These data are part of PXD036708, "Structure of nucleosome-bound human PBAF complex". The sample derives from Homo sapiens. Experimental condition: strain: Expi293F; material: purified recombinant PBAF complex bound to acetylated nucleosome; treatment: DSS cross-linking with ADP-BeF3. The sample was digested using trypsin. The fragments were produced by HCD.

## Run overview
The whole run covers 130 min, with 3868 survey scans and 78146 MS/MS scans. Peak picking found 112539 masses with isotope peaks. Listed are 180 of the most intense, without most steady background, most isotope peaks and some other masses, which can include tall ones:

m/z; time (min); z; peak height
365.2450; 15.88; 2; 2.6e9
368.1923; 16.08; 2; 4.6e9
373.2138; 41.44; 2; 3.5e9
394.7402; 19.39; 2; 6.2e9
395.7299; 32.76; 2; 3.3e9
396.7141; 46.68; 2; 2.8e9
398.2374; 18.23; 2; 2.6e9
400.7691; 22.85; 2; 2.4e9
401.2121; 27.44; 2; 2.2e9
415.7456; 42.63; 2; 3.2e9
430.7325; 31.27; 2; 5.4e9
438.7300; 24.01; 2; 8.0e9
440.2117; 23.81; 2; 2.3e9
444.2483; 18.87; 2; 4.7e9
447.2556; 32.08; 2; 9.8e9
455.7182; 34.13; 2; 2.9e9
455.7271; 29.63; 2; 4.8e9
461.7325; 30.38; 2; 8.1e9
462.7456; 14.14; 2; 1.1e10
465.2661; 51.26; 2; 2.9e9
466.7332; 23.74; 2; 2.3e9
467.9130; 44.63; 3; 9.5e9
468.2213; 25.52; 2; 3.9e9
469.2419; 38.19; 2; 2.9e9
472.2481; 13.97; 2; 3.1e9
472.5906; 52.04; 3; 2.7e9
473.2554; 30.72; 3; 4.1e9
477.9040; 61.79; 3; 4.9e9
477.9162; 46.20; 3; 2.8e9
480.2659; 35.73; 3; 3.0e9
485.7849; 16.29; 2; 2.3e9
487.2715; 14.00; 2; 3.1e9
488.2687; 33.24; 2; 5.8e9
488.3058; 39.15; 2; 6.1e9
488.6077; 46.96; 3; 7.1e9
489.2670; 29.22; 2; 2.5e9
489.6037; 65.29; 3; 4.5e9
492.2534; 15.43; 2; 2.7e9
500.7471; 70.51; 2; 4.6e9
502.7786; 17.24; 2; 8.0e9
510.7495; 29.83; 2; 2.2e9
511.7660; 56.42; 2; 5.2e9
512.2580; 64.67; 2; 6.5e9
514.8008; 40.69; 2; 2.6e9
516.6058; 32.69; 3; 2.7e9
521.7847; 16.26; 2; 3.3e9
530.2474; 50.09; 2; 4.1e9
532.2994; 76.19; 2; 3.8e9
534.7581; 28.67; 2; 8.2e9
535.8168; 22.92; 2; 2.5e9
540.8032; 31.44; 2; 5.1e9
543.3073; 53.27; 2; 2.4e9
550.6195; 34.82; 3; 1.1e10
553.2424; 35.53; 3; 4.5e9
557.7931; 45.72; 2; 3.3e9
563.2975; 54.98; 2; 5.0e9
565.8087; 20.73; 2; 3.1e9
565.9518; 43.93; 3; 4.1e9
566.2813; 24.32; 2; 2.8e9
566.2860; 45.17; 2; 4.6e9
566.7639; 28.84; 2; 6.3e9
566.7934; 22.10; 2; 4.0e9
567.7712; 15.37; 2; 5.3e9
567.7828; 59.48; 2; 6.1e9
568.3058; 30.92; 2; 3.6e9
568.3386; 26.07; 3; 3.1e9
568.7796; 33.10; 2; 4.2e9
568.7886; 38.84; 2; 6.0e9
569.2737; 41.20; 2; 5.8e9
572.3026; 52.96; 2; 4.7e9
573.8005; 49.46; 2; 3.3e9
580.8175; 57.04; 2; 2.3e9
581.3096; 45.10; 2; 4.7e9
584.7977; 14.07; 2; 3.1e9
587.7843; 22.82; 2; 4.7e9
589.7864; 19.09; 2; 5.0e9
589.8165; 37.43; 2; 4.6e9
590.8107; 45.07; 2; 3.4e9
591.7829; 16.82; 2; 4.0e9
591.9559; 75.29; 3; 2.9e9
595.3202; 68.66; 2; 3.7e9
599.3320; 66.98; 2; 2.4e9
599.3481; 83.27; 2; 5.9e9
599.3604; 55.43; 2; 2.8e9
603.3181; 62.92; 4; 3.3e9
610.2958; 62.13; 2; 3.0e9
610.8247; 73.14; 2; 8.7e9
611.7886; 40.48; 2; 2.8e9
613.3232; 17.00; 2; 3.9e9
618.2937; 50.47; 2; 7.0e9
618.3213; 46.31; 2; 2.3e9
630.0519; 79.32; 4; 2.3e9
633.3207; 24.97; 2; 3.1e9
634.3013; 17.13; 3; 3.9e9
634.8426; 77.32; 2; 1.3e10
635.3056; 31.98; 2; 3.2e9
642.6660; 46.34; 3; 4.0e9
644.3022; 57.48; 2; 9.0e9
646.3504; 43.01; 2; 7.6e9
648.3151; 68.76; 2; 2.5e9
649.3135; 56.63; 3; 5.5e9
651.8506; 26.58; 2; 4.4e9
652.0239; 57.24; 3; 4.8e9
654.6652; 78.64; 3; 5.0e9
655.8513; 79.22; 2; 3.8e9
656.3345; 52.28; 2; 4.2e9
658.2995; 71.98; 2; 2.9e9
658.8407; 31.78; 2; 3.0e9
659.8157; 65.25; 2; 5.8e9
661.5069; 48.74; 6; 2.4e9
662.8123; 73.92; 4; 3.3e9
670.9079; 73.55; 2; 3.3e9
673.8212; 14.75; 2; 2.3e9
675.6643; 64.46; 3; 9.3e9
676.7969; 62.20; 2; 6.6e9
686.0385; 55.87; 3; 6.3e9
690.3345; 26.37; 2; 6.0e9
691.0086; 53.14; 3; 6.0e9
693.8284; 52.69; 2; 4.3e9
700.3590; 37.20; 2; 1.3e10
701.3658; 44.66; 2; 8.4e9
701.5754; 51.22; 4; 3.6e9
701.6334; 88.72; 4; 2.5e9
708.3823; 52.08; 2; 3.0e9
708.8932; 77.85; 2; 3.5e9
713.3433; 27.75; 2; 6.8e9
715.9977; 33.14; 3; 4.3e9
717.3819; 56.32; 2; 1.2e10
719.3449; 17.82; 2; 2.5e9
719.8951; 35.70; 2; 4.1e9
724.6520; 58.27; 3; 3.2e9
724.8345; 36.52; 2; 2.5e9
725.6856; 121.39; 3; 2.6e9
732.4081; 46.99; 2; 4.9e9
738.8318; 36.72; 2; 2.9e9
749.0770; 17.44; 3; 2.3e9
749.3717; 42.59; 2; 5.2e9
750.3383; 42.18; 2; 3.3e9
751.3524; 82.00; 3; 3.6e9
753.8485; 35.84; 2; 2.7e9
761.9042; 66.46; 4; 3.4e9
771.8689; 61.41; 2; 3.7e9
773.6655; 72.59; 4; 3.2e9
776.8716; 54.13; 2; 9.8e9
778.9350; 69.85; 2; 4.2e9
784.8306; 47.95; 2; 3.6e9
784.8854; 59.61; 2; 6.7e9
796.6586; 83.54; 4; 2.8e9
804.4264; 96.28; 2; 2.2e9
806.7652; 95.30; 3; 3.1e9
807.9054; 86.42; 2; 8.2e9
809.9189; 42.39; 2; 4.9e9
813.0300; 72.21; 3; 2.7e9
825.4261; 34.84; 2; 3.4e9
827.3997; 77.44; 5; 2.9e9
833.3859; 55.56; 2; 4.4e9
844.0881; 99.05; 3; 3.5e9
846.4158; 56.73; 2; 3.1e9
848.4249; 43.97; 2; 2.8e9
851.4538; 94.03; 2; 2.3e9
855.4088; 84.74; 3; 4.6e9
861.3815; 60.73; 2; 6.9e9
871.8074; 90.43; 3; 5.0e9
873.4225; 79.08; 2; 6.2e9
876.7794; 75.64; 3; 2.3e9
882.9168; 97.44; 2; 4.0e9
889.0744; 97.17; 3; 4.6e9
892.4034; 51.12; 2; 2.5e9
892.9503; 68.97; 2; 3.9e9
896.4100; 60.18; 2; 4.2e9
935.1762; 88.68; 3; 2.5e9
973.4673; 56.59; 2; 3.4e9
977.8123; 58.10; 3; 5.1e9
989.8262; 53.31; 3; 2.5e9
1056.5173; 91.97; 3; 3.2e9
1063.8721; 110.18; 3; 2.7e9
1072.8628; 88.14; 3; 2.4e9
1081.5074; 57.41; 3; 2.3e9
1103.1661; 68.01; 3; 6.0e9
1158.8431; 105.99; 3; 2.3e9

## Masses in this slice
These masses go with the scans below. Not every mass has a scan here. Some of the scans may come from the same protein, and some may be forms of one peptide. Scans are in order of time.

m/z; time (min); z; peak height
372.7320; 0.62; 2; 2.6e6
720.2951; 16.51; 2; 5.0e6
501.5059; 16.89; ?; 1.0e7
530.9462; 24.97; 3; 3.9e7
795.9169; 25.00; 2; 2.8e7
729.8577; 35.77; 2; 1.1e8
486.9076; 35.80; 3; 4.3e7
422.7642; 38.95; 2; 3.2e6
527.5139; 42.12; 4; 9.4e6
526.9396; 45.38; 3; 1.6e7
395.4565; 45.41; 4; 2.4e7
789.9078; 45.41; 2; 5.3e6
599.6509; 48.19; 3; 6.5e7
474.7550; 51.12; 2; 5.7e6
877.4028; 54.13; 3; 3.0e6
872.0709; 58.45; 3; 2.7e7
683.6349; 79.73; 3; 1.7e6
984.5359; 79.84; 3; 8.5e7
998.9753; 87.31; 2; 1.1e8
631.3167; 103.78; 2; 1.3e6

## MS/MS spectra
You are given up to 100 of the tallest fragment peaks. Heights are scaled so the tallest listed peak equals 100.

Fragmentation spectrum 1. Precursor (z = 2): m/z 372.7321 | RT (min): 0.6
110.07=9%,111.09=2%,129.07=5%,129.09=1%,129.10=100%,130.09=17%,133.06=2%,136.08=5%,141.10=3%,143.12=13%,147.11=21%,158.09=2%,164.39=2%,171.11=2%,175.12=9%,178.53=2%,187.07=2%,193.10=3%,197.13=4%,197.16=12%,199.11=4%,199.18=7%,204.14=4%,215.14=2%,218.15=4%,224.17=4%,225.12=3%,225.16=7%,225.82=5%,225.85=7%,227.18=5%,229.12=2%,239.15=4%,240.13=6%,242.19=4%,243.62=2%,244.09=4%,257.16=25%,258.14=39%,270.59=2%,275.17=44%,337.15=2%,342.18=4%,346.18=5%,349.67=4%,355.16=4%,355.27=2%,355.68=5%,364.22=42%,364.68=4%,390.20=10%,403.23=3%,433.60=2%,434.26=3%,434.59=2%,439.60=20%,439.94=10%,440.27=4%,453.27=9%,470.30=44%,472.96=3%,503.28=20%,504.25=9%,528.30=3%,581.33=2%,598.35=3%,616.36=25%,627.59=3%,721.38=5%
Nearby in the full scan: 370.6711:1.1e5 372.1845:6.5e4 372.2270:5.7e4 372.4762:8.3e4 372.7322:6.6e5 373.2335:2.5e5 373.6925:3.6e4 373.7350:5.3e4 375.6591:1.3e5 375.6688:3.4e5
What each peak is:
- y1-H2O+, 129.10
- y1-NH3+, 130.09
- y1+, 147.11
- y2+, 204.14
- b2-H2O+, 224.17
- b2-NH3+, 225.16
- b2+, 242.19
- EGG internal, 244.09
- b3+, 355.27
- precursor-NH3++, 364.22
- y4+, 390.20
- y5+, 503.28
- b6-NH3+, 581.33
- b6+, 598.35
- y6+, 616.36
Best match: KLLEGGK 0.65 or anything else 0.35

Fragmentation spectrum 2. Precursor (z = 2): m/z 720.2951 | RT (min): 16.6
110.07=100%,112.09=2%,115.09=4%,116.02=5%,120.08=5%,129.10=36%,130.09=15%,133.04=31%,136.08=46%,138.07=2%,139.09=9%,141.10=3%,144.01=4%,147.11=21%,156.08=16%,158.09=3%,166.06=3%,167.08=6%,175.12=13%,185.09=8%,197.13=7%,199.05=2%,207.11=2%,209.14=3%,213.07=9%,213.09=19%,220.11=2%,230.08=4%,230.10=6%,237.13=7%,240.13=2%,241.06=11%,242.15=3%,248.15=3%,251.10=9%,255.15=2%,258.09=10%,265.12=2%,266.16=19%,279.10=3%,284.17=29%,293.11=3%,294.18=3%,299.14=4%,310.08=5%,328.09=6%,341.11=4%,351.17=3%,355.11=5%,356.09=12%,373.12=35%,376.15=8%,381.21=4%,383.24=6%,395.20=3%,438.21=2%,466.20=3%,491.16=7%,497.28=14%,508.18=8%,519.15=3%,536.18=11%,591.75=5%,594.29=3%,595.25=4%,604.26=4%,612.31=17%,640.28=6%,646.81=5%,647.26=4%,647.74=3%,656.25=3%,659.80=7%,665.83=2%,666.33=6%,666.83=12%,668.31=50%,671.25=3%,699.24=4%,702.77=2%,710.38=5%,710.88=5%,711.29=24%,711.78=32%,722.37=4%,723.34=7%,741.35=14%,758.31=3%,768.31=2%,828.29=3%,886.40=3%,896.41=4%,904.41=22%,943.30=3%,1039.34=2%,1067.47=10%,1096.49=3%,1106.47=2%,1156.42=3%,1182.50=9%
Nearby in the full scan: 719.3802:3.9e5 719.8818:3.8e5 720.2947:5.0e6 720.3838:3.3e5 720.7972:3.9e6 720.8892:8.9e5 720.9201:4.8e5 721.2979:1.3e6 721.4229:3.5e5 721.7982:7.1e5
What each peak is:
- imm. H, 110.07
- y1-H2O+, 129.10
- y1-NH3+, 130.09
- a1+, 133.04
- imm. Y, 136.08
- y1+, 147.11
- PD-CO internal, 185.09
- VH-CO internal, 209.14
- PD internal, 213.09
- N[+0.9840]N internal, 230.08
- VH internal, 237.13
- DY-CO internal, 251.10
- b2+, 258.09
- YE-CO internal, 265.12
- y2-H2O+, 266.16
- DY internal, 279.10
- y2+, 284.17
- YE internal, 293.11
- NVH internal, 351.17
- b3-H2O+, 355.11
- b3+, 373.12
- PDY internal, 376.15
- y3+, 383.24
- N[+0.9840]NVH internal, 466.20
- y4+, 497.28
- a4+, 508.18
- b4+, 536.18
- y9++, 591.75
- y5+, 612.31
- y10++, 640.28
- a5+, 671.25
- b5+, 699.24
- precursor-H2O++, 711.29
- precursor-NH3++, 711.78
- y6-H2O+, 723.34
- y6+, 741.35
- b6+, 828.29
- y7-H2O+, 886.40
- y7+, 904.41
- b8-H2O+, 1039.34
- y8+, 1067.47
- b9+, 1156.42
- y9+, 1182.50
Best match: C[+57.0215]PDYYEN[+0.9840]NVHK 0.98
From: Actin-related protein 5 (ACTR5, Q9H9F9)

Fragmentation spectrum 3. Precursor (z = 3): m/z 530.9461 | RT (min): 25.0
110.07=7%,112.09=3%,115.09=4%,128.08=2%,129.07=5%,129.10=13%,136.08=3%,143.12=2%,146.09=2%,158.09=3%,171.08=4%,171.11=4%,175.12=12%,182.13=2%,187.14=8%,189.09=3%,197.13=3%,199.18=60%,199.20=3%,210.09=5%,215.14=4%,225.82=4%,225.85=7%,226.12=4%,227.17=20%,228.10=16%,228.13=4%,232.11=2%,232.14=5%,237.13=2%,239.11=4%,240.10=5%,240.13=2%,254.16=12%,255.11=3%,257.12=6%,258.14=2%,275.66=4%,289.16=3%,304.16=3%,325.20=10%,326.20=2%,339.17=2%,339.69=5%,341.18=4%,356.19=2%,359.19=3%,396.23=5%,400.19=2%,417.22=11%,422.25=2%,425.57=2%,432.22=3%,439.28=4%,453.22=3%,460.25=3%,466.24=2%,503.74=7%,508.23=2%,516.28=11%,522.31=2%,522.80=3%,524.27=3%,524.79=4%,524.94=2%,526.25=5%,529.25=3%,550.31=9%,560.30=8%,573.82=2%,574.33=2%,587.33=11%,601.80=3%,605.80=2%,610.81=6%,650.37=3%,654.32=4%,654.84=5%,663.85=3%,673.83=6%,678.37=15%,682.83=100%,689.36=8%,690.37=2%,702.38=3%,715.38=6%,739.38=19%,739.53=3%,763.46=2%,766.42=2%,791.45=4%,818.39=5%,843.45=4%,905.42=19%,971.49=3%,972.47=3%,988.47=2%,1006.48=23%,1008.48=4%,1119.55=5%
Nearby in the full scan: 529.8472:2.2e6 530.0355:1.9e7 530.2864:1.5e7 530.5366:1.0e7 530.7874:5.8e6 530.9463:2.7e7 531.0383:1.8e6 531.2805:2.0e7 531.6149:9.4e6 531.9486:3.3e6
What each peak is:
- imm. R-NH3, 112.09
- LG-CO internal, 143.12
- y1-NH3+, 158.09
- ST-H2O internal, 171.08
- LG internal, 171.11
- y1+, 175.12
- TL-CO internal, 187.14
- ST internal, 189.09
- TL-H2O internal, 197.13
- a2+, 199.18
- TL internal, 215.14
- b2+, 227.17
- EK-H2O internal, 240.13
- EK internal, 258.14
- y2+, 304.16
- LGST internal, 359.19
- y3+, 432.22
- y7++, 453.22
- y8++, 503.74
- precursor-H2O+++, 524.94
- y10-H2O++, 601.80
- y10++, 610.81
- y11++, 654.32
- y12-H2O++, 673.83
- y12++, 682.83
- y5+, 689.36
- y13++, 739.38
- y6+, 818.39
- y7+, 905.42
- y8-H2O+, 988.47
- y8+, 1006.48
- y9+, 1119.55
Best match: LLGSTLTSEEKQER 0.99
From: Actin-related protein 5 (ACTR5, Q9H9F9)

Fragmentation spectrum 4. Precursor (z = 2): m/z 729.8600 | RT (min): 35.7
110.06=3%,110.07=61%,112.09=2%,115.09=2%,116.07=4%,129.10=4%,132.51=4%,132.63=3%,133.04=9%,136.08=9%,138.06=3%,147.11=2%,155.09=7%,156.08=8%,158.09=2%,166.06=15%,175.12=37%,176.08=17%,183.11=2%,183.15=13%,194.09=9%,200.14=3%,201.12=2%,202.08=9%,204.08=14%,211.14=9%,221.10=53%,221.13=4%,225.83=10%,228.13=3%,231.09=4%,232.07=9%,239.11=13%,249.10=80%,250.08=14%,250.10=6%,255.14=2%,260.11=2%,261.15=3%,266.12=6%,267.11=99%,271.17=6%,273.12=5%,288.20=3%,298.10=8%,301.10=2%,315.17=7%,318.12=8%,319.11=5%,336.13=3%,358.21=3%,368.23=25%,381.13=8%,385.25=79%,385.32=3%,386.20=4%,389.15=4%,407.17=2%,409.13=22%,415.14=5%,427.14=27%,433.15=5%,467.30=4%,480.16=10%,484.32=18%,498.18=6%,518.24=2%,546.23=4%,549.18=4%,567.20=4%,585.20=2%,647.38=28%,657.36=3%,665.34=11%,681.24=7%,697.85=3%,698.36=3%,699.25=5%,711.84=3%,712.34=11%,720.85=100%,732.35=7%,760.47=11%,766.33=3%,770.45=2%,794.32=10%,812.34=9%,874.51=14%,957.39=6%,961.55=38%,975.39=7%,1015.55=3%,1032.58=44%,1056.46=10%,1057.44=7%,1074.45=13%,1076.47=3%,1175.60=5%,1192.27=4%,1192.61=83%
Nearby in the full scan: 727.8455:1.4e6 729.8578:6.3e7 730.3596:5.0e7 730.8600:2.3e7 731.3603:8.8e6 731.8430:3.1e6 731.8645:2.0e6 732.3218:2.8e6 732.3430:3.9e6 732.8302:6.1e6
What each peak is:
- imm. H, 110.07
- imm. R-NH3, 112.09
- imm. C(cam), 133.04
- imm. Y, 136.08
- y1-NH3+, 158.09
- y1+, 175.12
- PI-CO internal, 183.15
- NI-CO internal, 200.14
- SN internal, 202.08
- PI internal, 211.14
- NI internal, 228.13
- a2+, 239.11
- b2-H2O+, 249.10
- b2+, 267.11
- y2-NH3+, 271.17
- ASN internal, 273.12
- y2+, 288.20
- HC[+57.0215] internal, 298.10
- C[+57.0215]AS-H2O internal, 301.10
- SNI internal, 315.17
- C[+57.0215]AS internal, 319.11
- y3-NH3+, 368.23
- y3+, 385.25
- ASNI internal, 386.20
- b3-H2O+, 409.13
- b3+, 427.14
- C[+57.0215]ASN internal, 433.15
- y4-NH3+, 467.30
- b4-H2O+, 480.16
- y4+, 484.32
- b4+, 498.18
- b5-H2O+, 567.20
- b5+, 585.20
- y5+, 647.38
- y11++, 665.34
- b6-H2O+, 681.24
- b6+, 699.25
- precursor-H2O++, 720.85
- y6+, 760.47
- b7-H2O+, 794.32
- b7+, 812.34
- y7+, 874.51
- b8-H2O+, 957.39
- y8+, 961.55
- b8+, 975.39
- y9-NH3+, 1015.55
- y9+, 1032.58
- b9-H2O+, 1056.46
- b9-NH3+, 1057.44
- b9+, 1074.45
- y10+, 1192.61
Best match: EHC[+57.0215]ASNIYVPIR 0.99
From: Actin-related protein 5 (ACTR5, Q9H9F9)

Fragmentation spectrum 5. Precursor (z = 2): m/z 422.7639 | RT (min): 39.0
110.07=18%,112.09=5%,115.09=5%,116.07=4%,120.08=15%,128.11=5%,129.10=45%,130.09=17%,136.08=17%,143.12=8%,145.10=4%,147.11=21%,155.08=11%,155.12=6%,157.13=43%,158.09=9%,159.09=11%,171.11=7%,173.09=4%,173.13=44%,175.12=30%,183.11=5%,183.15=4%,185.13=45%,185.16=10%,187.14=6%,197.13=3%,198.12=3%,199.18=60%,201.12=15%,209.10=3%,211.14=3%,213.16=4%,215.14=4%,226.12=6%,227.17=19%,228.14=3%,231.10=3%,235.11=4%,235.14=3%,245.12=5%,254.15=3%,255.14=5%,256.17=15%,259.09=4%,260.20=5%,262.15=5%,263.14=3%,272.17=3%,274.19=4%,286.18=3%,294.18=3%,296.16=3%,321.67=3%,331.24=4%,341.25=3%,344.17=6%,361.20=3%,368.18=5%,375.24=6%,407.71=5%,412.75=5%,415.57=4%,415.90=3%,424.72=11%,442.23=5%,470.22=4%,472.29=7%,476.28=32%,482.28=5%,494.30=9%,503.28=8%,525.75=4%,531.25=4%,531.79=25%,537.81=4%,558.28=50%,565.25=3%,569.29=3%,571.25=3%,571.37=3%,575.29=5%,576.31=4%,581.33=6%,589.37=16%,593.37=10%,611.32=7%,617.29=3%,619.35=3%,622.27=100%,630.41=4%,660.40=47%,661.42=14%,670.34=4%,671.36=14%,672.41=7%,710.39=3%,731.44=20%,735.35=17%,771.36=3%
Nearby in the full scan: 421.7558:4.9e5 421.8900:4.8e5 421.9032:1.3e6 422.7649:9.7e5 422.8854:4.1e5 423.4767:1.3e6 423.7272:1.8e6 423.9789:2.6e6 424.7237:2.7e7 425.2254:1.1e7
What each peak is:
- imm. R-NH3, 112.09
- a2+, 157.13
- y1-NH3+, 158.09
- y1+, 175.12
- b2+, 185.13
- y2-NH3+, 245.12
- b3+, 256.17
- y2+, 262.15
- y5-H2O++, 286.18
- y3+, 375.24
- y4+, 476.28
- y5+, 589.37
- y6+, 660.40
- y7+, 731.44
Best match: LAAITLSR 0.99
From: Actin-related protein 5 (ACTR5, Q9H9F9)

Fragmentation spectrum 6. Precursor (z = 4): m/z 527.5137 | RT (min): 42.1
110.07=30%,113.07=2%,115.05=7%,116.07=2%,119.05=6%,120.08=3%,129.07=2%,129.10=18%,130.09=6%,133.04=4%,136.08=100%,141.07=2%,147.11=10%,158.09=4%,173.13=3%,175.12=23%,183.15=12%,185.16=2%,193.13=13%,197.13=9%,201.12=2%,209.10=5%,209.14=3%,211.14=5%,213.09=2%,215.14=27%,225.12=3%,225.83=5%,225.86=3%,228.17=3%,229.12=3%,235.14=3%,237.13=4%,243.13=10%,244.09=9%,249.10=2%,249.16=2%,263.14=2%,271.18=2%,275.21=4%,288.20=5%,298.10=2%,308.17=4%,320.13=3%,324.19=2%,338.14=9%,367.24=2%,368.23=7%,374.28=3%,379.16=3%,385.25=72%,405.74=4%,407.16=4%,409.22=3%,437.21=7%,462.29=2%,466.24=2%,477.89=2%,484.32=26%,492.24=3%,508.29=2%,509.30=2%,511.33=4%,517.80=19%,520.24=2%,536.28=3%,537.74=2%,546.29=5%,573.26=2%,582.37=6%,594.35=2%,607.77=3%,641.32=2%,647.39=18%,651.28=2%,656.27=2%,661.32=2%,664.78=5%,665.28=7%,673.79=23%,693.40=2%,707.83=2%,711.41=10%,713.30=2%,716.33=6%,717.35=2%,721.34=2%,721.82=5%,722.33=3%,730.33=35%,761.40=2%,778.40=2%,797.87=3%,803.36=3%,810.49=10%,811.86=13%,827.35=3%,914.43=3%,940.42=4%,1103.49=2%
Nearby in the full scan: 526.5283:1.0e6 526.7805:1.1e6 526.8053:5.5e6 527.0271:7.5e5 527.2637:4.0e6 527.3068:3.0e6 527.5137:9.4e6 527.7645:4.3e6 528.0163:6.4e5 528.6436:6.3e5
What each peak is:
- imm. H, 110.07
- b2+, 115.05
- imm. C(cam), 133.04
- imm. Y, 136.08
- y1-NH3+, 158.09
- y1+, 175.12
- PI-CO internal, 183.15
- y3++, 193.13
- VP internal, 197.13
- PI internal, 211.14
- YV-CO internal, 235.14
- b3+, 244.09
- YV internal, 263.14
- y2-NH3+, 271.18
- y2+, 288.20
- HC[+57.0215] internal, 298.10
- y5++, 324.19
- y3-H2O+, 367.24
- y3-NH3+, 368.23
- y3+, 385.25
- b4+, 407.16
- y4+, 484.32
- b5+, 520.24
- b9++, 537.74
- b10++, 573.26
- b11-H2O++, 607.77
- y5+, 647.39
- b12-H2O++, 664.78
- b12-NH3++, 665.28
- b12++, 673.79
- b13-NH3++, 721.82
- b13++, 730.33
- b14-NH3++, 803.36
- b14++, 811.86
- b8+, 914.43
Best match: GGEYLKEHC[+57.0215]ASNIYVPIR via the M+1 peak 0.99
From: Actin-related protein 5 (ACTR5, Q9H9F9)

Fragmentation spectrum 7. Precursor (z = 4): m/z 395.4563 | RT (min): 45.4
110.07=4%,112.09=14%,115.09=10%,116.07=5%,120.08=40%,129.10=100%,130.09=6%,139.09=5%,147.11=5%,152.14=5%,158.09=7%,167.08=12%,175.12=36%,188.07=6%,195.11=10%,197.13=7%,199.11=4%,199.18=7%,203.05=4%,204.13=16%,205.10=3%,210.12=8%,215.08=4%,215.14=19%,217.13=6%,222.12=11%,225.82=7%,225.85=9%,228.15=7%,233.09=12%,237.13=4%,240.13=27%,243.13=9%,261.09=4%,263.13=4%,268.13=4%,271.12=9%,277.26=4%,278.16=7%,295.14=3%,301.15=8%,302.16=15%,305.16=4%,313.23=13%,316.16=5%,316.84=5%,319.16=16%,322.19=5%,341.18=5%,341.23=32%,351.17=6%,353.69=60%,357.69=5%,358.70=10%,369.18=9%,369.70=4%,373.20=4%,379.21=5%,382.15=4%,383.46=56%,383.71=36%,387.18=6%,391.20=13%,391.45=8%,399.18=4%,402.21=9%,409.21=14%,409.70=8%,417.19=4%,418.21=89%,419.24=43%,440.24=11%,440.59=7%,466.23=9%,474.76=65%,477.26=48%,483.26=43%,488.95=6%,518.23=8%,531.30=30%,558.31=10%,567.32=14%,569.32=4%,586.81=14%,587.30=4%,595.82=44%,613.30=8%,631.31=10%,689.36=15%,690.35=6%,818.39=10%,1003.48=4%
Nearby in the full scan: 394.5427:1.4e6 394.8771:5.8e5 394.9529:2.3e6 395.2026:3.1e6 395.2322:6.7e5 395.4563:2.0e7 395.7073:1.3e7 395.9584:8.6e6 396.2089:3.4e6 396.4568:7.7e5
What each peak is:
- imm. R-NH3, 112.09
- imm. F, 120.08
- y1-NH3+, 158.09
- y1+, 175.12
- y3++, 210.12
- EL-CO internal, 215.14
- a2+, 233.09
- EL internal, 243.13
- b2+, 261.09
- y2-NH3+, 305.16
- b5++, 316.16
- y7+++, 316.84
- y2+, 322.19
- y5++, 353.69
- precursor-NH3++++, 391.20
- precursor-NH3++++ isotope, 391.45
- y3-NH3+, 402.21
- y6-H2O++, 409.21
- y6-NH3++, 409.70
- y6++, 418.21
- y3+, 419.24
- y10+++, 440.24
- y7++, 474.76
- y11+++, 483.26
- b4+, 518.23
- y8++, 531.30
- y4-NH3+, 558.31
- y9-H2O++, 586.81
- y9-NH3++, 587.30
- y9++, 595.82
- b5-H2O+, 613.30
- b5+, 631.31
- y5-NH3+, 689.36
- y6-NH3+, 818.39
Best match: MEKELLEMRPFR 0.99
From: Actin-related protein 5 (ACTR5, Q9H9F9)

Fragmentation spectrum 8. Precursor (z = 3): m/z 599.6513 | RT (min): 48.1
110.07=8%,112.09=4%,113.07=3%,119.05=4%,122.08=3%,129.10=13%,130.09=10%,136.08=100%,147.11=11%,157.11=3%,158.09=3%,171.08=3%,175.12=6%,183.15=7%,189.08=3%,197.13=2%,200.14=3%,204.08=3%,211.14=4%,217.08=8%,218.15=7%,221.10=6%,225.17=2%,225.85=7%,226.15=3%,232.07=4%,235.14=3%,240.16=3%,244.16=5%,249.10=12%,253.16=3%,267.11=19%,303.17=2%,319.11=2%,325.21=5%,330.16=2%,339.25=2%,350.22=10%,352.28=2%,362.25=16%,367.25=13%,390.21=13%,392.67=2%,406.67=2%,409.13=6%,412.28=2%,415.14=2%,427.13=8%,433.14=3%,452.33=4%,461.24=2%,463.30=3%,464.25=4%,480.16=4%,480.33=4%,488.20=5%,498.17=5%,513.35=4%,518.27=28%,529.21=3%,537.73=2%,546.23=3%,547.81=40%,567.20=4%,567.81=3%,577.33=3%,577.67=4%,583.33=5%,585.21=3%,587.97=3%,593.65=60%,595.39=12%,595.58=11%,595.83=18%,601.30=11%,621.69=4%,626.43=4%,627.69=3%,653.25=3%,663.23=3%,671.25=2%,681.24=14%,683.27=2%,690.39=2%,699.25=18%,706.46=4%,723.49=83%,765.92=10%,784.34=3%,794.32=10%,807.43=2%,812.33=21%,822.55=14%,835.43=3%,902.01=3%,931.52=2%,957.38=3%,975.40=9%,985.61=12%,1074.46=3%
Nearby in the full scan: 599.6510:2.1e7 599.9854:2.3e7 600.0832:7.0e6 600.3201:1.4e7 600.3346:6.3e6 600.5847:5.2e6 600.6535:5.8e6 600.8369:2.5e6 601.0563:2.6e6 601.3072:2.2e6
Relative to scan 4, the neutral mass is about 338.23 Da heavier. Recurring here: scan 4's b2+, b3+, b4+, b5+, b6+, b7+, b8+ and b9+. Shifted by that mass: that scan's y1+ to 513.35 (y4+ here), y2+ to 626.43 (y5+ here), y3+ to 723.49 (y6+ here), y4+ to 822.55 (y7+ here), y5+ to 985.61 (y8+ here).
What each peak is:
- imm. H, 110.07
- imm. R-NH3, 112.09
- y1-H2O+, 129.10
- y1-NH3+, 130.09
- imm. Y, 136.08
- y1+, 147.11
- PI-CO internal, 183.15
- VP internal, 197.13
- C[+57.0215]A-CO internal, 204.08
- PI internal, 211.14
- y2-H2O+, 226.15
- C[+57.0215]A internal, 232.07
- y2+, 244.16
- b2-H2O+, 249.10
- b2+, 267.11
- C[+57.0215]AS internal, 319.11
- y6++, 362.25
- PIR internal, 367.25
- b7++, 406.67
- b3-H2O+, 409.13
- b3+, 427.13
- b4-H2O+, 480.16
- PIRL internal, 480.33
- b8++, 488.20
- b4+, 498.17
- y4+, 513.35
- b9-NH3++, 529.21
- b9++, 537.73
- b5-H2O+, 567.20
- b5+, 585.21
- precursor-H2O+++, 593.65
- y5+, 626.43
- a6+, 671.25
- b6-H2O+, 681.24
- b6+, 699.25
- y6-NH3+, 706.46
- y6+, 723.49
- y13++, 765.92
- a7+, 784.34
- b7-H2O+, 794.32
- b7+, 812.33
- y7+, 822.55
- b8-H2O+, 957.38
- b8+, 975.40
- y8+, 985.61
- b9+, 1074.46
Best match: EHC[+57.0215]ASNIYVPIRLPK 0.99
From: Actin-related protein 5 (ACTR5, Q9H9F9)

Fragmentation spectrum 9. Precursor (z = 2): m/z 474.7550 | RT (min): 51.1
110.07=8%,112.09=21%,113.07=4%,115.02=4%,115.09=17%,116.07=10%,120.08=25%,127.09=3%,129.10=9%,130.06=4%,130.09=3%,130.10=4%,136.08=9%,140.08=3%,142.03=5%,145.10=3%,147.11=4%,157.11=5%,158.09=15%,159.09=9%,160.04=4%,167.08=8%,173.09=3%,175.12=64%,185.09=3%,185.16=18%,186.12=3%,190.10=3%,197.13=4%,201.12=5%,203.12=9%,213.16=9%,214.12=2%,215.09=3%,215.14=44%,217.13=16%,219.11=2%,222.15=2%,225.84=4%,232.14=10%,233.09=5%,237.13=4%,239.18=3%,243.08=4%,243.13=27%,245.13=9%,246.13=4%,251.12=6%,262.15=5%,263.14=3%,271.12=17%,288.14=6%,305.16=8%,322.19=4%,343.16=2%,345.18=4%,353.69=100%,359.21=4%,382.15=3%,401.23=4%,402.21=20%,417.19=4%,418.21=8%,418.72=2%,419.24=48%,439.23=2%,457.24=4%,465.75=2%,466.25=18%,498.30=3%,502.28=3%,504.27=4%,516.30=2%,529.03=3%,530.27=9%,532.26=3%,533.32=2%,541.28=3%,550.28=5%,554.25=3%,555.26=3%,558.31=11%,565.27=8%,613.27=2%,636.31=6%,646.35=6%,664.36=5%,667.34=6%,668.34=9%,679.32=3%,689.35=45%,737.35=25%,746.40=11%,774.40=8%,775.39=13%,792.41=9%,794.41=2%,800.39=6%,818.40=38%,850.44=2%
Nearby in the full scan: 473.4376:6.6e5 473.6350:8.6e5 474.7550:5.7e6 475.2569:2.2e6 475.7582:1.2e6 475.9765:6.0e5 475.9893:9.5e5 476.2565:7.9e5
Against scan 7, this peptide measures about 630.30 Da lighter. The peaks in common include that scan's y1+, y2+, y3+ and y5++.
What each peak is:
- imm. R-NH3, 112.09
- imm. F, 120.08
- y1-H2O+, 157.11
- y1-NH3+, 158.09
- y1+, 175.12
- a2+, 215.14
- PF-CO internal, 217.13
- b2+, 243.13
- PF internal, 245.13
- y2-NH3+, 305.16
- y2+, 322.19
- y5-NH3++, 345.18
- y5++, 353.69
- y3-NH3+, 402.21
- EMR internal, 417.19
- y3+, 419.24
- precursor-H2O++, 465.75
- precursor-NH3++, 466.25
- a4+, 502.28
- b4+, 530.27
- y4-NH3+, 558.31
- y5-NH3+, 689.35
- a6+, 746.40
- b6+, 774.40
- y6-NH3+, 818.40
Best match: LEMRPFR 0.85 or anything else 0.15
From: Actin-related protein 5 (ACTR5, Q9H9F9)

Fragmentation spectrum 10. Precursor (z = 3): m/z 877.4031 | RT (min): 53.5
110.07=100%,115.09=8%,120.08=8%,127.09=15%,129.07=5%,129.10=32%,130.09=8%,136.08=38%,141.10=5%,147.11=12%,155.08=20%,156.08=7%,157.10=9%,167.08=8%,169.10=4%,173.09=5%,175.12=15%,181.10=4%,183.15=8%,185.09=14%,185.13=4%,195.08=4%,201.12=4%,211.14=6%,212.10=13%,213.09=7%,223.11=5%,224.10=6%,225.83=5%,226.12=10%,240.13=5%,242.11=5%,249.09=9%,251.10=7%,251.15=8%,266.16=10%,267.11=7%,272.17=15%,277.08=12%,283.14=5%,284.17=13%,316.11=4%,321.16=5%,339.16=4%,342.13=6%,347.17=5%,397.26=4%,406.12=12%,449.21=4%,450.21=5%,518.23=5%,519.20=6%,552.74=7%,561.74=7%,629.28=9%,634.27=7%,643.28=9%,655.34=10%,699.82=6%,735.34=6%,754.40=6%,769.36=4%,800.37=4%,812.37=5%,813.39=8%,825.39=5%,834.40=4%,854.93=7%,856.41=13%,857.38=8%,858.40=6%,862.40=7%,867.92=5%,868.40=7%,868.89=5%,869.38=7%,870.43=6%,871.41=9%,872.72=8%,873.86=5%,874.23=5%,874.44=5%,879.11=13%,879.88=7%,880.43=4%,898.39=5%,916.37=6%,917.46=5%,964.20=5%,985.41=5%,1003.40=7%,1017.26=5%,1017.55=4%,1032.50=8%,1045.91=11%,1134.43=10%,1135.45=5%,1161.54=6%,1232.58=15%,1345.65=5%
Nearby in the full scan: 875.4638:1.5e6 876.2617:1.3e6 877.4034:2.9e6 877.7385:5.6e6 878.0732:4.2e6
What each peak is:
- imm. H, 110.07
- y1-H2O+, 129.10
- y1-NH3+, 130.09
- imm. Y, 136.08
- y1+, 147.11
- b2-CH4SO+, 213.09
- a2+, 249.09
- y2-H2O+, 266.16
- b2+, 277.08
- y2+, 284.17
- AED internal, 316.11
- b3-CH4SO+, 342.13
- y3+, 397.26
- b3+, 406.12
- b8++, 518.23
- b4+, 519.20
- b9-H2O++, 552.74
- b9++, 561.74
- b10-H2O++, 634.27
- b10++, 643.28
- y5+, 655.34
- b11++, 699.82
- b12++, 735.34
- y6+, 754.40
- b6+, 769.36
- b7-CH4SO+, 834.40
- b14++, 857.38
- y14-NH3++, 858.40
- precursor-H2O+++, 871.41
- b7+, 898.39
- y7+, 917.46
- y8+, 1032.50
- y9+, 1161.54
- y10+, 1232.58
- y11+, 1345.65
Best match: M[+15.9949]EEILHEHSYIAEDYVEELHK 0.99
From: Actin-related protein 5 (ACTR5, Q9H9F9)

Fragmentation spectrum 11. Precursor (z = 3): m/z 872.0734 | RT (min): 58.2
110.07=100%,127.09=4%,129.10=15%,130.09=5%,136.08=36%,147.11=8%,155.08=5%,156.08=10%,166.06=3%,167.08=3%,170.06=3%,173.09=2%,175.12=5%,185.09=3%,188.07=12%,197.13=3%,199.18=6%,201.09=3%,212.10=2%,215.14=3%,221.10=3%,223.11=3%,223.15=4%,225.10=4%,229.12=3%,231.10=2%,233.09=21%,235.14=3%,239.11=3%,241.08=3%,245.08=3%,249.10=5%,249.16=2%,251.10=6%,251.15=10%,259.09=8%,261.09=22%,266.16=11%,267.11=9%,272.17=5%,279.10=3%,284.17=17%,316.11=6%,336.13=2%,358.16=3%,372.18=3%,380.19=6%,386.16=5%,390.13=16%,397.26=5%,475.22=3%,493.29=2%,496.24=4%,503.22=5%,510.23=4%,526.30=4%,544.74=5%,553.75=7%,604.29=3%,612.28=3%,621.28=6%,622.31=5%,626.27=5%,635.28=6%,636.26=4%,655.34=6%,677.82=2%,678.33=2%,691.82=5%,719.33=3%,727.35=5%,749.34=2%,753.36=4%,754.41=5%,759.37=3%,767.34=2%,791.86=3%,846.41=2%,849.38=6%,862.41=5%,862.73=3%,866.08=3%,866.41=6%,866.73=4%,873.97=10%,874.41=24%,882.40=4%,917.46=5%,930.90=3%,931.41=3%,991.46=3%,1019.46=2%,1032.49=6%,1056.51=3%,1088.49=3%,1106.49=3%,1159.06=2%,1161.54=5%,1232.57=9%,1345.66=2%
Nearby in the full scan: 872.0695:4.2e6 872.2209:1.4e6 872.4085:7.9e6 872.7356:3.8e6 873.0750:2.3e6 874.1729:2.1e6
Against scan 10, the neutral mass is about 15.99 Da lighter. The peaks in common include that scan's y3+, y5+, y6+, y7+, y8+, y9+, y10+ and y11+. Moved by the same mass: that scan's b2+ to 261.09, b3+ to 390.13, b4+ to 503.22, b6+ to 753.36, b7+ to 882.40.
What each peak is:
- imm. H, 110.07
- y1-H2O+, 129.10
- y1-NH3+, 130.09
- imm. Y, 136.08
- y1+, 147.11
- AE-CO internal, 173.09
- AE internal, 201.09
- SY-CO internal, 223.11
- LH-CO internal, 223.15
- HS internal, 225.10
- VE internal, 229.12
- EE-CO internal, 231.10
- a2+, 233.09
- HE-CO internal, 239.11
- EE-H2O internal, 241.08
- ED internal, 245.08
- HE-H2O internal, 249.10
- SY internal, 251.10
- LH internal, 251.15
- EE internal, 259.09
- b2+, 261.09
- y2-H2O+, 266.16
- HE internal, 267.11
- DY internal, 279.10
- y2+, 284.17
- AED internal, 316.11
- VEE internal, 358.16
- EEI internal, 372.18
- LHE internal, 380.19
- b3+, 390.13
- y3+, 397.26
- b4+, 503.22
- b8++, 510.23
- y4+, 526.30
- b9-H2O++, 544.74
- b9++, 553.75
- b10-H2O++, 626.27
- b10++, 635.28
- y5+, 655.34
- b11++, 691.82
- b12++, 727.35
- b6+, 753.36
- y6+, 754.41
- b13++, 791.86
- b14++, 849.38
- precursor-NH3+++, 866.41
- b7+, 882.40
- y7+, 917.46
- b15++, 930.90
- b15++ isotope, 931.41
- a8+, 991.46
- b8+, 1019.46
- y8+, 1032.49
- y17++, 1056.51
- b9-H2O+, 1088.49
- b9+, 1106.49
- y9+, 1161.54
- y10+, 1232.57
- y11+, 1345.66
Best match: MEEILHEHSYIAEDYVEELHK 0.99
From: Actin-related protein 5 (ACTR5, Q9H9F9)

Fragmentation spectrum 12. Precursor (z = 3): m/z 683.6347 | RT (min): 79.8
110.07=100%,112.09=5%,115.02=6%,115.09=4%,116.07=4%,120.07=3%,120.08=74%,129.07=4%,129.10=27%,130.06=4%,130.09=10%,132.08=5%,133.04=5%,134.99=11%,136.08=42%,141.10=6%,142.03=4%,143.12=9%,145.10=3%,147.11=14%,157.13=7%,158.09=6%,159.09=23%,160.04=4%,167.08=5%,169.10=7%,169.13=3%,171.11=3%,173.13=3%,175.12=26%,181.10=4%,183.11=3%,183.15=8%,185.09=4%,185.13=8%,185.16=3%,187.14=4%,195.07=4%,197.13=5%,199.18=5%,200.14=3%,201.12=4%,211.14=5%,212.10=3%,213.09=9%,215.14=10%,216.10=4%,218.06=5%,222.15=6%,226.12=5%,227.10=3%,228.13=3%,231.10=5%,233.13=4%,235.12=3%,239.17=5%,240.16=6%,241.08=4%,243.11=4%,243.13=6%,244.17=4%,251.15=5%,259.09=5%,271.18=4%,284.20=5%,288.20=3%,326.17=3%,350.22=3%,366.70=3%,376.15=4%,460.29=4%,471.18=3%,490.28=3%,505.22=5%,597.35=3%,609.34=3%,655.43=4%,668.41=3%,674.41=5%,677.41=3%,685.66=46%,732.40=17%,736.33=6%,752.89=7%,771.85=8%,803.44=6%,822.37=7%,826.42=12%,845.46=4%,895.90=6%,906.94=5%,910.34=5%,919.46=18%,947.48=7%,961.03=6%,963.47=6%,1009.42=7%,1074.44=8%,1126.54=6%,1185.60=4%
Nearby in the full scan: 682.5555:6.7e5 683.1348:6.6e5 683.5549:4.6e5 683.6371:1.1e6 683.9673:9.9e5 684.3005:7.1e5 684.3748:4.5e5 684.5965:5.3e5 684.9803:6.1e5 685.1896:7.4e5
What each peak is:
- imm. H, 110.07
- imm. F, 120.08
- y1-H2O+, 129.10
- y1-NH3+, 130.09
- imm. Y, 136.08
- y1+, 147.11
- a2+, 231.10
- b2-H2O+, 241.08
- b2+, 259.09
- y11++, 736.33
- y12++, 771.85
- y13++, 822.37
- y14++, 895.90
- y8+, 1074.44
Best match: EEFTAFLHPEEYDYMK 0.70 or anything else 0.30
From: Calumenin (CALU, O43852), if the peptide is right

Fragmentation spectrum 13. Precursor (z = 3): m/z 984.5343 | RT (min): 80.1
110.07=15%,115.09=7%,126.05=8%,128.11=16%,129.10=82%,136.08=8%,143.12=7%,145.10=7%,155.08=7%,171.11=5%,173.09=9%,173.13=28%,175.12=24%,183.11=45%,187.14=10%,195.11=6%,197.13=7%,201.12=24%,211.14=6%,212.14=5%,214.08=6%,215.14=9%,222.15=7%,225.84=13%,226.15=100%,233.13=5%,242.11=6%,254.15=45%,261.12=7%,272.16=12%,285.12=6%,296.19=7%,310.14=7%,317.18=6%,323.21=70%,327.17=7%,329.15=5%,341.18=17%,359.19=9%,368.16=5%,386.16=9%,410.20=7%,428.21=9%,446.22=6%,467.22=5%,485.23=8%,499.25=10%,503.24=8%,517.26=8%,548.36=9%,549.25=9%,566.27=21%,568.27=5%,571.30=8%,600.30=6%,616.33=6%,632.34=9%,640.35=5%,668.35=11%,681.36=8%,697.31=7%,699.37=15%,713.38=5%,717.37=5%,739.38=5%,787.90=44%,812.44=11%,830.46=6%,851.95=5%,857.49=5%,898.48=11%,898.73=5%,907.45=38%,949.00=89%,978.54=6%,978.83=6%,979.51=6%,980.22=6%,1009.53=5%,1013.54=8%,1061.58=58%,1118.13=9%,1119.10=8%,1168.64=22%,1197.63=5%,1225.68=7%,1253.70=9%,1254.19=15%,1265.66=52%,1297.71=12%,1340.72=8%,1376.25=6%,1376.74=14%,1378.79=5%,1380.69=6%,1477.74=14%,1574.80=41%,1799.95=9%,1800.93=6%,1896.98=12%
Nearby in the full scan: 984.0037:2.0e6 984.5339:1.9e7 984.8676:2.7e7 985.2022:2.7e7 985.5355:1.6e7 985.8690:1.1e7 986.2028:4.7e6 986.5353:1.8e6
What each peak is:
- y1-H2O+, 129.10
- y3++, 145.10
- a2+, 173.13
- b2-H2O+, 183.11
- b2+, 201.12
- b3-H2O+, 254.15
- b3+, 272.16
- b4-H2O+, 341.18
- b4+, 359.19
- b8+, 713.38
- b9+, 812.44
- precursor-H2O+++, 978.54
- y20-H2O++, 1061.58
- y26++, 1340.72
- y27++, 1376.25
Best match: TVASPGVTVEEAVE[+57.0215]QIDIGGVTLLRAAAK 0.10 or TVASPGVTVEEAVEQID[+57.0215]IGGVTLLRAAAK 0.10 or TVASPGVTVE[+57.0215]EAVEQIDIGGVTLLRAAAK 0.05 or TVASPGVTVEE[+57.0215]AVEQIDIGGVTLLRAAAK 0.05 or anything else 0.70
From: Bifunctional purine biosynthesis protein ATIC (ATIC, P31939), if the peptide is right

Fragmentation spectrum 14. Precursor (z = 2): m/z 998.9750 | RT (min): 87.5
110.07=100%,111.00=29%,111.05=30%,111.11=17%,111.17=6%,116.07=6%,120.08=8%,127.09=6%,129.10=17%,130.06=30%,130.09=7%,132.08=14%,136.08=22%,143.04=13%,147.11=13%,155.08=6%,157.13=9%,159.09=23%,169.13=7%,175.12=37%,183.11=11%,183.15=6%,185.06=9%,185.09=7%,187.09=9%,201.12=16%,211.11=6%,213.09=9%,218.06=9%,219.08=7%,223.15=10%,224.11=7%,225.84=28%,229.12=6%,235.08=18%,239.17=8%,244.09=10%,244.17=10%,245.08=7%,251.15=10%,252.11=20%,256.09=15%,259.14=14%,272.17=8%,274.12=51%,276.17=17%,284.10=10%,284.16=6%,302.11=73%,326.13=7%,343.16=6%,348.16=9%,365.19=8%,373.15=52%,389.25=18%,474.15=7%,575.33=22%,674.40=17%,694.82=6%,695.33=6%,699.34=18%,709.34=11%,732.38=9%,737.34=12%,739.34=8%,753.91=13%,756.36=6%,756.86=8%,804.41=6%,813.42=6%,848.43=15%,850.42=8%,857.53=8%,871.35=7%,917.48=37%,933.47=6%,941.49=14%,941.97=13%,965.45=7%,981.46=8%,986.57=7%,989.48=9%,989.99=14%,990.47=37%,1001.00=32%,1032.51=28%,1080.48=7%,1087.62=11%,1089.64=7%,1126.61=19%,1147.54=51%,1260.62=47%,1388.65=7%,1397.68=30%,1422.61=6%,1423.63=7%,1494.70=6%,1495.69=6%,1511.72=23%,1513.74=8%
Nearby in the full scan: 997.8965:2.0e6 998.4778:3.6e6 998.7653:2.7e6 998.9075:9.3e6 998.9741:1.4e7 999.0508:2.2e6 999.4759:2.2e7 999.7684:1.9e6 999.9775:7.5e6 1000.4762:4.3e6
What each peak is:
- imm. H, 110.07
- imm. W, 159.09
- y1+, 175.12
- LD-CO internal, 201.12
- HL-CO internal, 223.15
- NH-CO internal, 224.11
- LD internal, 229.12
- NE internal, 244.09
- HL internal, 251.15
- NH internal, 252.11
- y2-NH3+, 259.14
- a2+, 274.12
- y2+, 276.17
- b2-H2O+, 284.10
- b2+, 302.11
- NEV internal, 343.16
- LNH internal, 365.19
- b3+, 373.15
- y3+, 389.25
- DDNE internal, 474.15
- y4+, 575.33
- y5+, 674.40
- y11++, 699.34
- a6+, 709.34
- b6+, 737.34
- y12++, 756.36
- y12++ isotope, 756.86
- y14++, 848.43
- b7+, 850.42
- y7+, 917.48
- b8+, 965.45
- precursor-H2O++, 989.99
- precursor-NH3++, 990.47
- y8+, 1032.51
- b9+, 1080.48
- y9+, 1147.54
- y10+, 1260.62
- y11+, 1397.68
- b12+, 1422.61
- y12-NH3+, 1494.70
- y12-NH3+ isotope, 1495.69
- y12+, 1511.72
Best match: DWALNHLDDNEVWITR 0.99
From: Actin-related protein 5 (ACTR5, Q9H9F9)

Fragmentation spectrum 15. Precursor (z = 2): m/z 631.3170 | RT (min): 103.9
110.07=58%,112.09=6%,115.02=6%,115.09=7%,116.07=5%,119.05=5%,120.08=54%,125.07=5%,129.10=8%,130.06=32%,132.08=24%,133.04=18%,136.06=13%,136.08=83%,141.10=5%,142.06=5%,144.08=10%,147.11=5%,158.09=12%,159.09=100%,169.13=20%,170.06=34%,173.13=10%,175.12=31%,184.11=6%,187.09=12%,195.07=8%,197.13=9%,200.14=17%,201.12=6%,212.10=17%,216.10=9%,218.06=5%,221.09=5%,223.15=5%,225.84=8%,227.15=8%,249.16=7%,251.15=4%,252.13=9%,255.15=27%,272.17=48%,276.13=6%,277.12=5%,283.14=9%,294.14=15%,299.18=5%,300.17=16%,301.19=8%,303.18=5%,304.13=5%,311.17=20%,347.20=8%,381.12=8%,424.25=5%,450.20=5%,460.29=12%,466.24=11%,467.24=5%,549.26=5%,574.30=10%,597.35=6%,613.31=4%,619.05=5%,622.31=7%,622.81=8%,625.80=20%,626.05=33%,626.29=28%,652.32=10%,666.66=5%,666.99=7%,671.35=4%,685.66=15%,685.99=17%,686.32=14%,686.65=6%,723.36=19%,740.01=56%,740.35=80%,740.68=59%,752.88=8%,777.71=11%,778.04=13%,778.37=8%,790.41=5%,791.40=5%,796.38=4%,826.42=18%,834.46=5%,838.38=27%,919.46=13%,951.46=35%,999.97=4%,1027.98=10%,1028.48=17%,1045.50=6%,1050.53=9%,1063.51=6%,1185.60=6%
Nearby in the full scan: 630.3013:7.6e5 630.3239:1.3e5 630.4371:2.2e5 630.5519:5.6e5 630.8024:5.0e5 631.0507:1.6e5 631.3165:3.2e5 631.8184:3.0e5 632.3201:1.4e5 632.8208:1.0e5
What each peak is:
- imm. R-NH3, 112.09
- imm. Y, 136.08
- y1-NH3+, 158.09
- imm. W, 159.09
- y1+, 175.12
- a2+, 184.11
- b2-NH3+, 195.07
- b2+, 212.10
- b3-NH3+, 294.14
- b3+, 311.17
- b4+, 424.25
- y4+, 466.24
- y10++, 574.30
- precursor-H2O++, 622.31
- precursor-H2O++ isotope, 622.81
- y5+, 652.32
- y6+, 723.36
- y7+, 838.38
- y8+, 951.46
- y9+, 1050.53
Best match: NPVLDAWYGAR 0.99
From: Actin-related protein 5 (ACTR5, Q9H9F9)

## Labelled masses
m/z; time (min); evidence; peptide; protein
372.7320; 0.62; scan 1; KLLEGGK (uncertain); -
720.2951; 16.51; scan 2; C[+57.0215]PDYYEN[+0.9840]NVHK; ACTR5
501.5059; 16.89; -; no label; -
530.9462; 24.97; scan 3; LLGSTLTSEEKQER; ACTR5
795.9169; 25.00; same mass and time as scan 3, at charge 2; LLGSTLTSEEKQER; ACTR5
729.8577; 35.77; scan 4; EHC[+57.0215]ASNIYVPIR; ACTR5
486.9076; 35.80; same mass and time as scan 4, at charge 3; EHC[+57.0215]ASNIYVPIR; ACTR5
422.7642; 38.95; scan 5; LAAITLSR; ACTR5
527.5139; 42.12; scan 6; GGEYLKEHC[+57.0215]ASNIYVPIR via the M+1 peak; ACTR5
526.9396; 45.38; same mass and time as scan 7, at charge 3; MEKELLEMRPFR; ACTR5
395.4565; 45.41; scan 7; MEKELLEMRPFR; ACTR5
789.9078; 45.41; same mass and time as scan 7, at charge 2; MEKELLEMRPFR; ACTR5
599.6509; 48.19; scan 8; EHC[+57.0215]ASNIYVPIRLPK; ACTR5
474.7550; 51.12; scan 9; LEMRPFR; ACTR5
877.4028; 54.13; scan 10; M[+15.9949]EEILHEHSYIAEDYVEELHK; ACTR5
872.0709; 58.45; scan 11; MEEILHEHSYIAEDYVEELHK; ACTR5
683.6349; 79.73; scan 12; EEFTAFLHPEEYDYMK (uncertain); CALU, if the peptide is right
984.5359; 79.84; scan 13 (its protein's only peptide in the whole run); TVASPGVTVEEAVE[+57.0215]QIDIGGVTLLRAAAK (only a guess); ATIC, if the peptide is right (rests on one peptide)
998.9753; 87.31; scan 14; DWALNHLDDNEVWITR; ACTR5
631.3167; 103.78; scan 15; NPVLDAWYGAR; ACTR5

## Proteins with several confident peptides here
- Scans 2, 3, 4, 5, 6, 7, 8, 9, 10, 11, 14 and 15: 11 peptides of Actin-related protein 5 (ACTR5, Q9H9F9). These scans cover residues 234-262, 265-275, 284-297, 507-518, 528-554 and 561-581 of its 607 residues.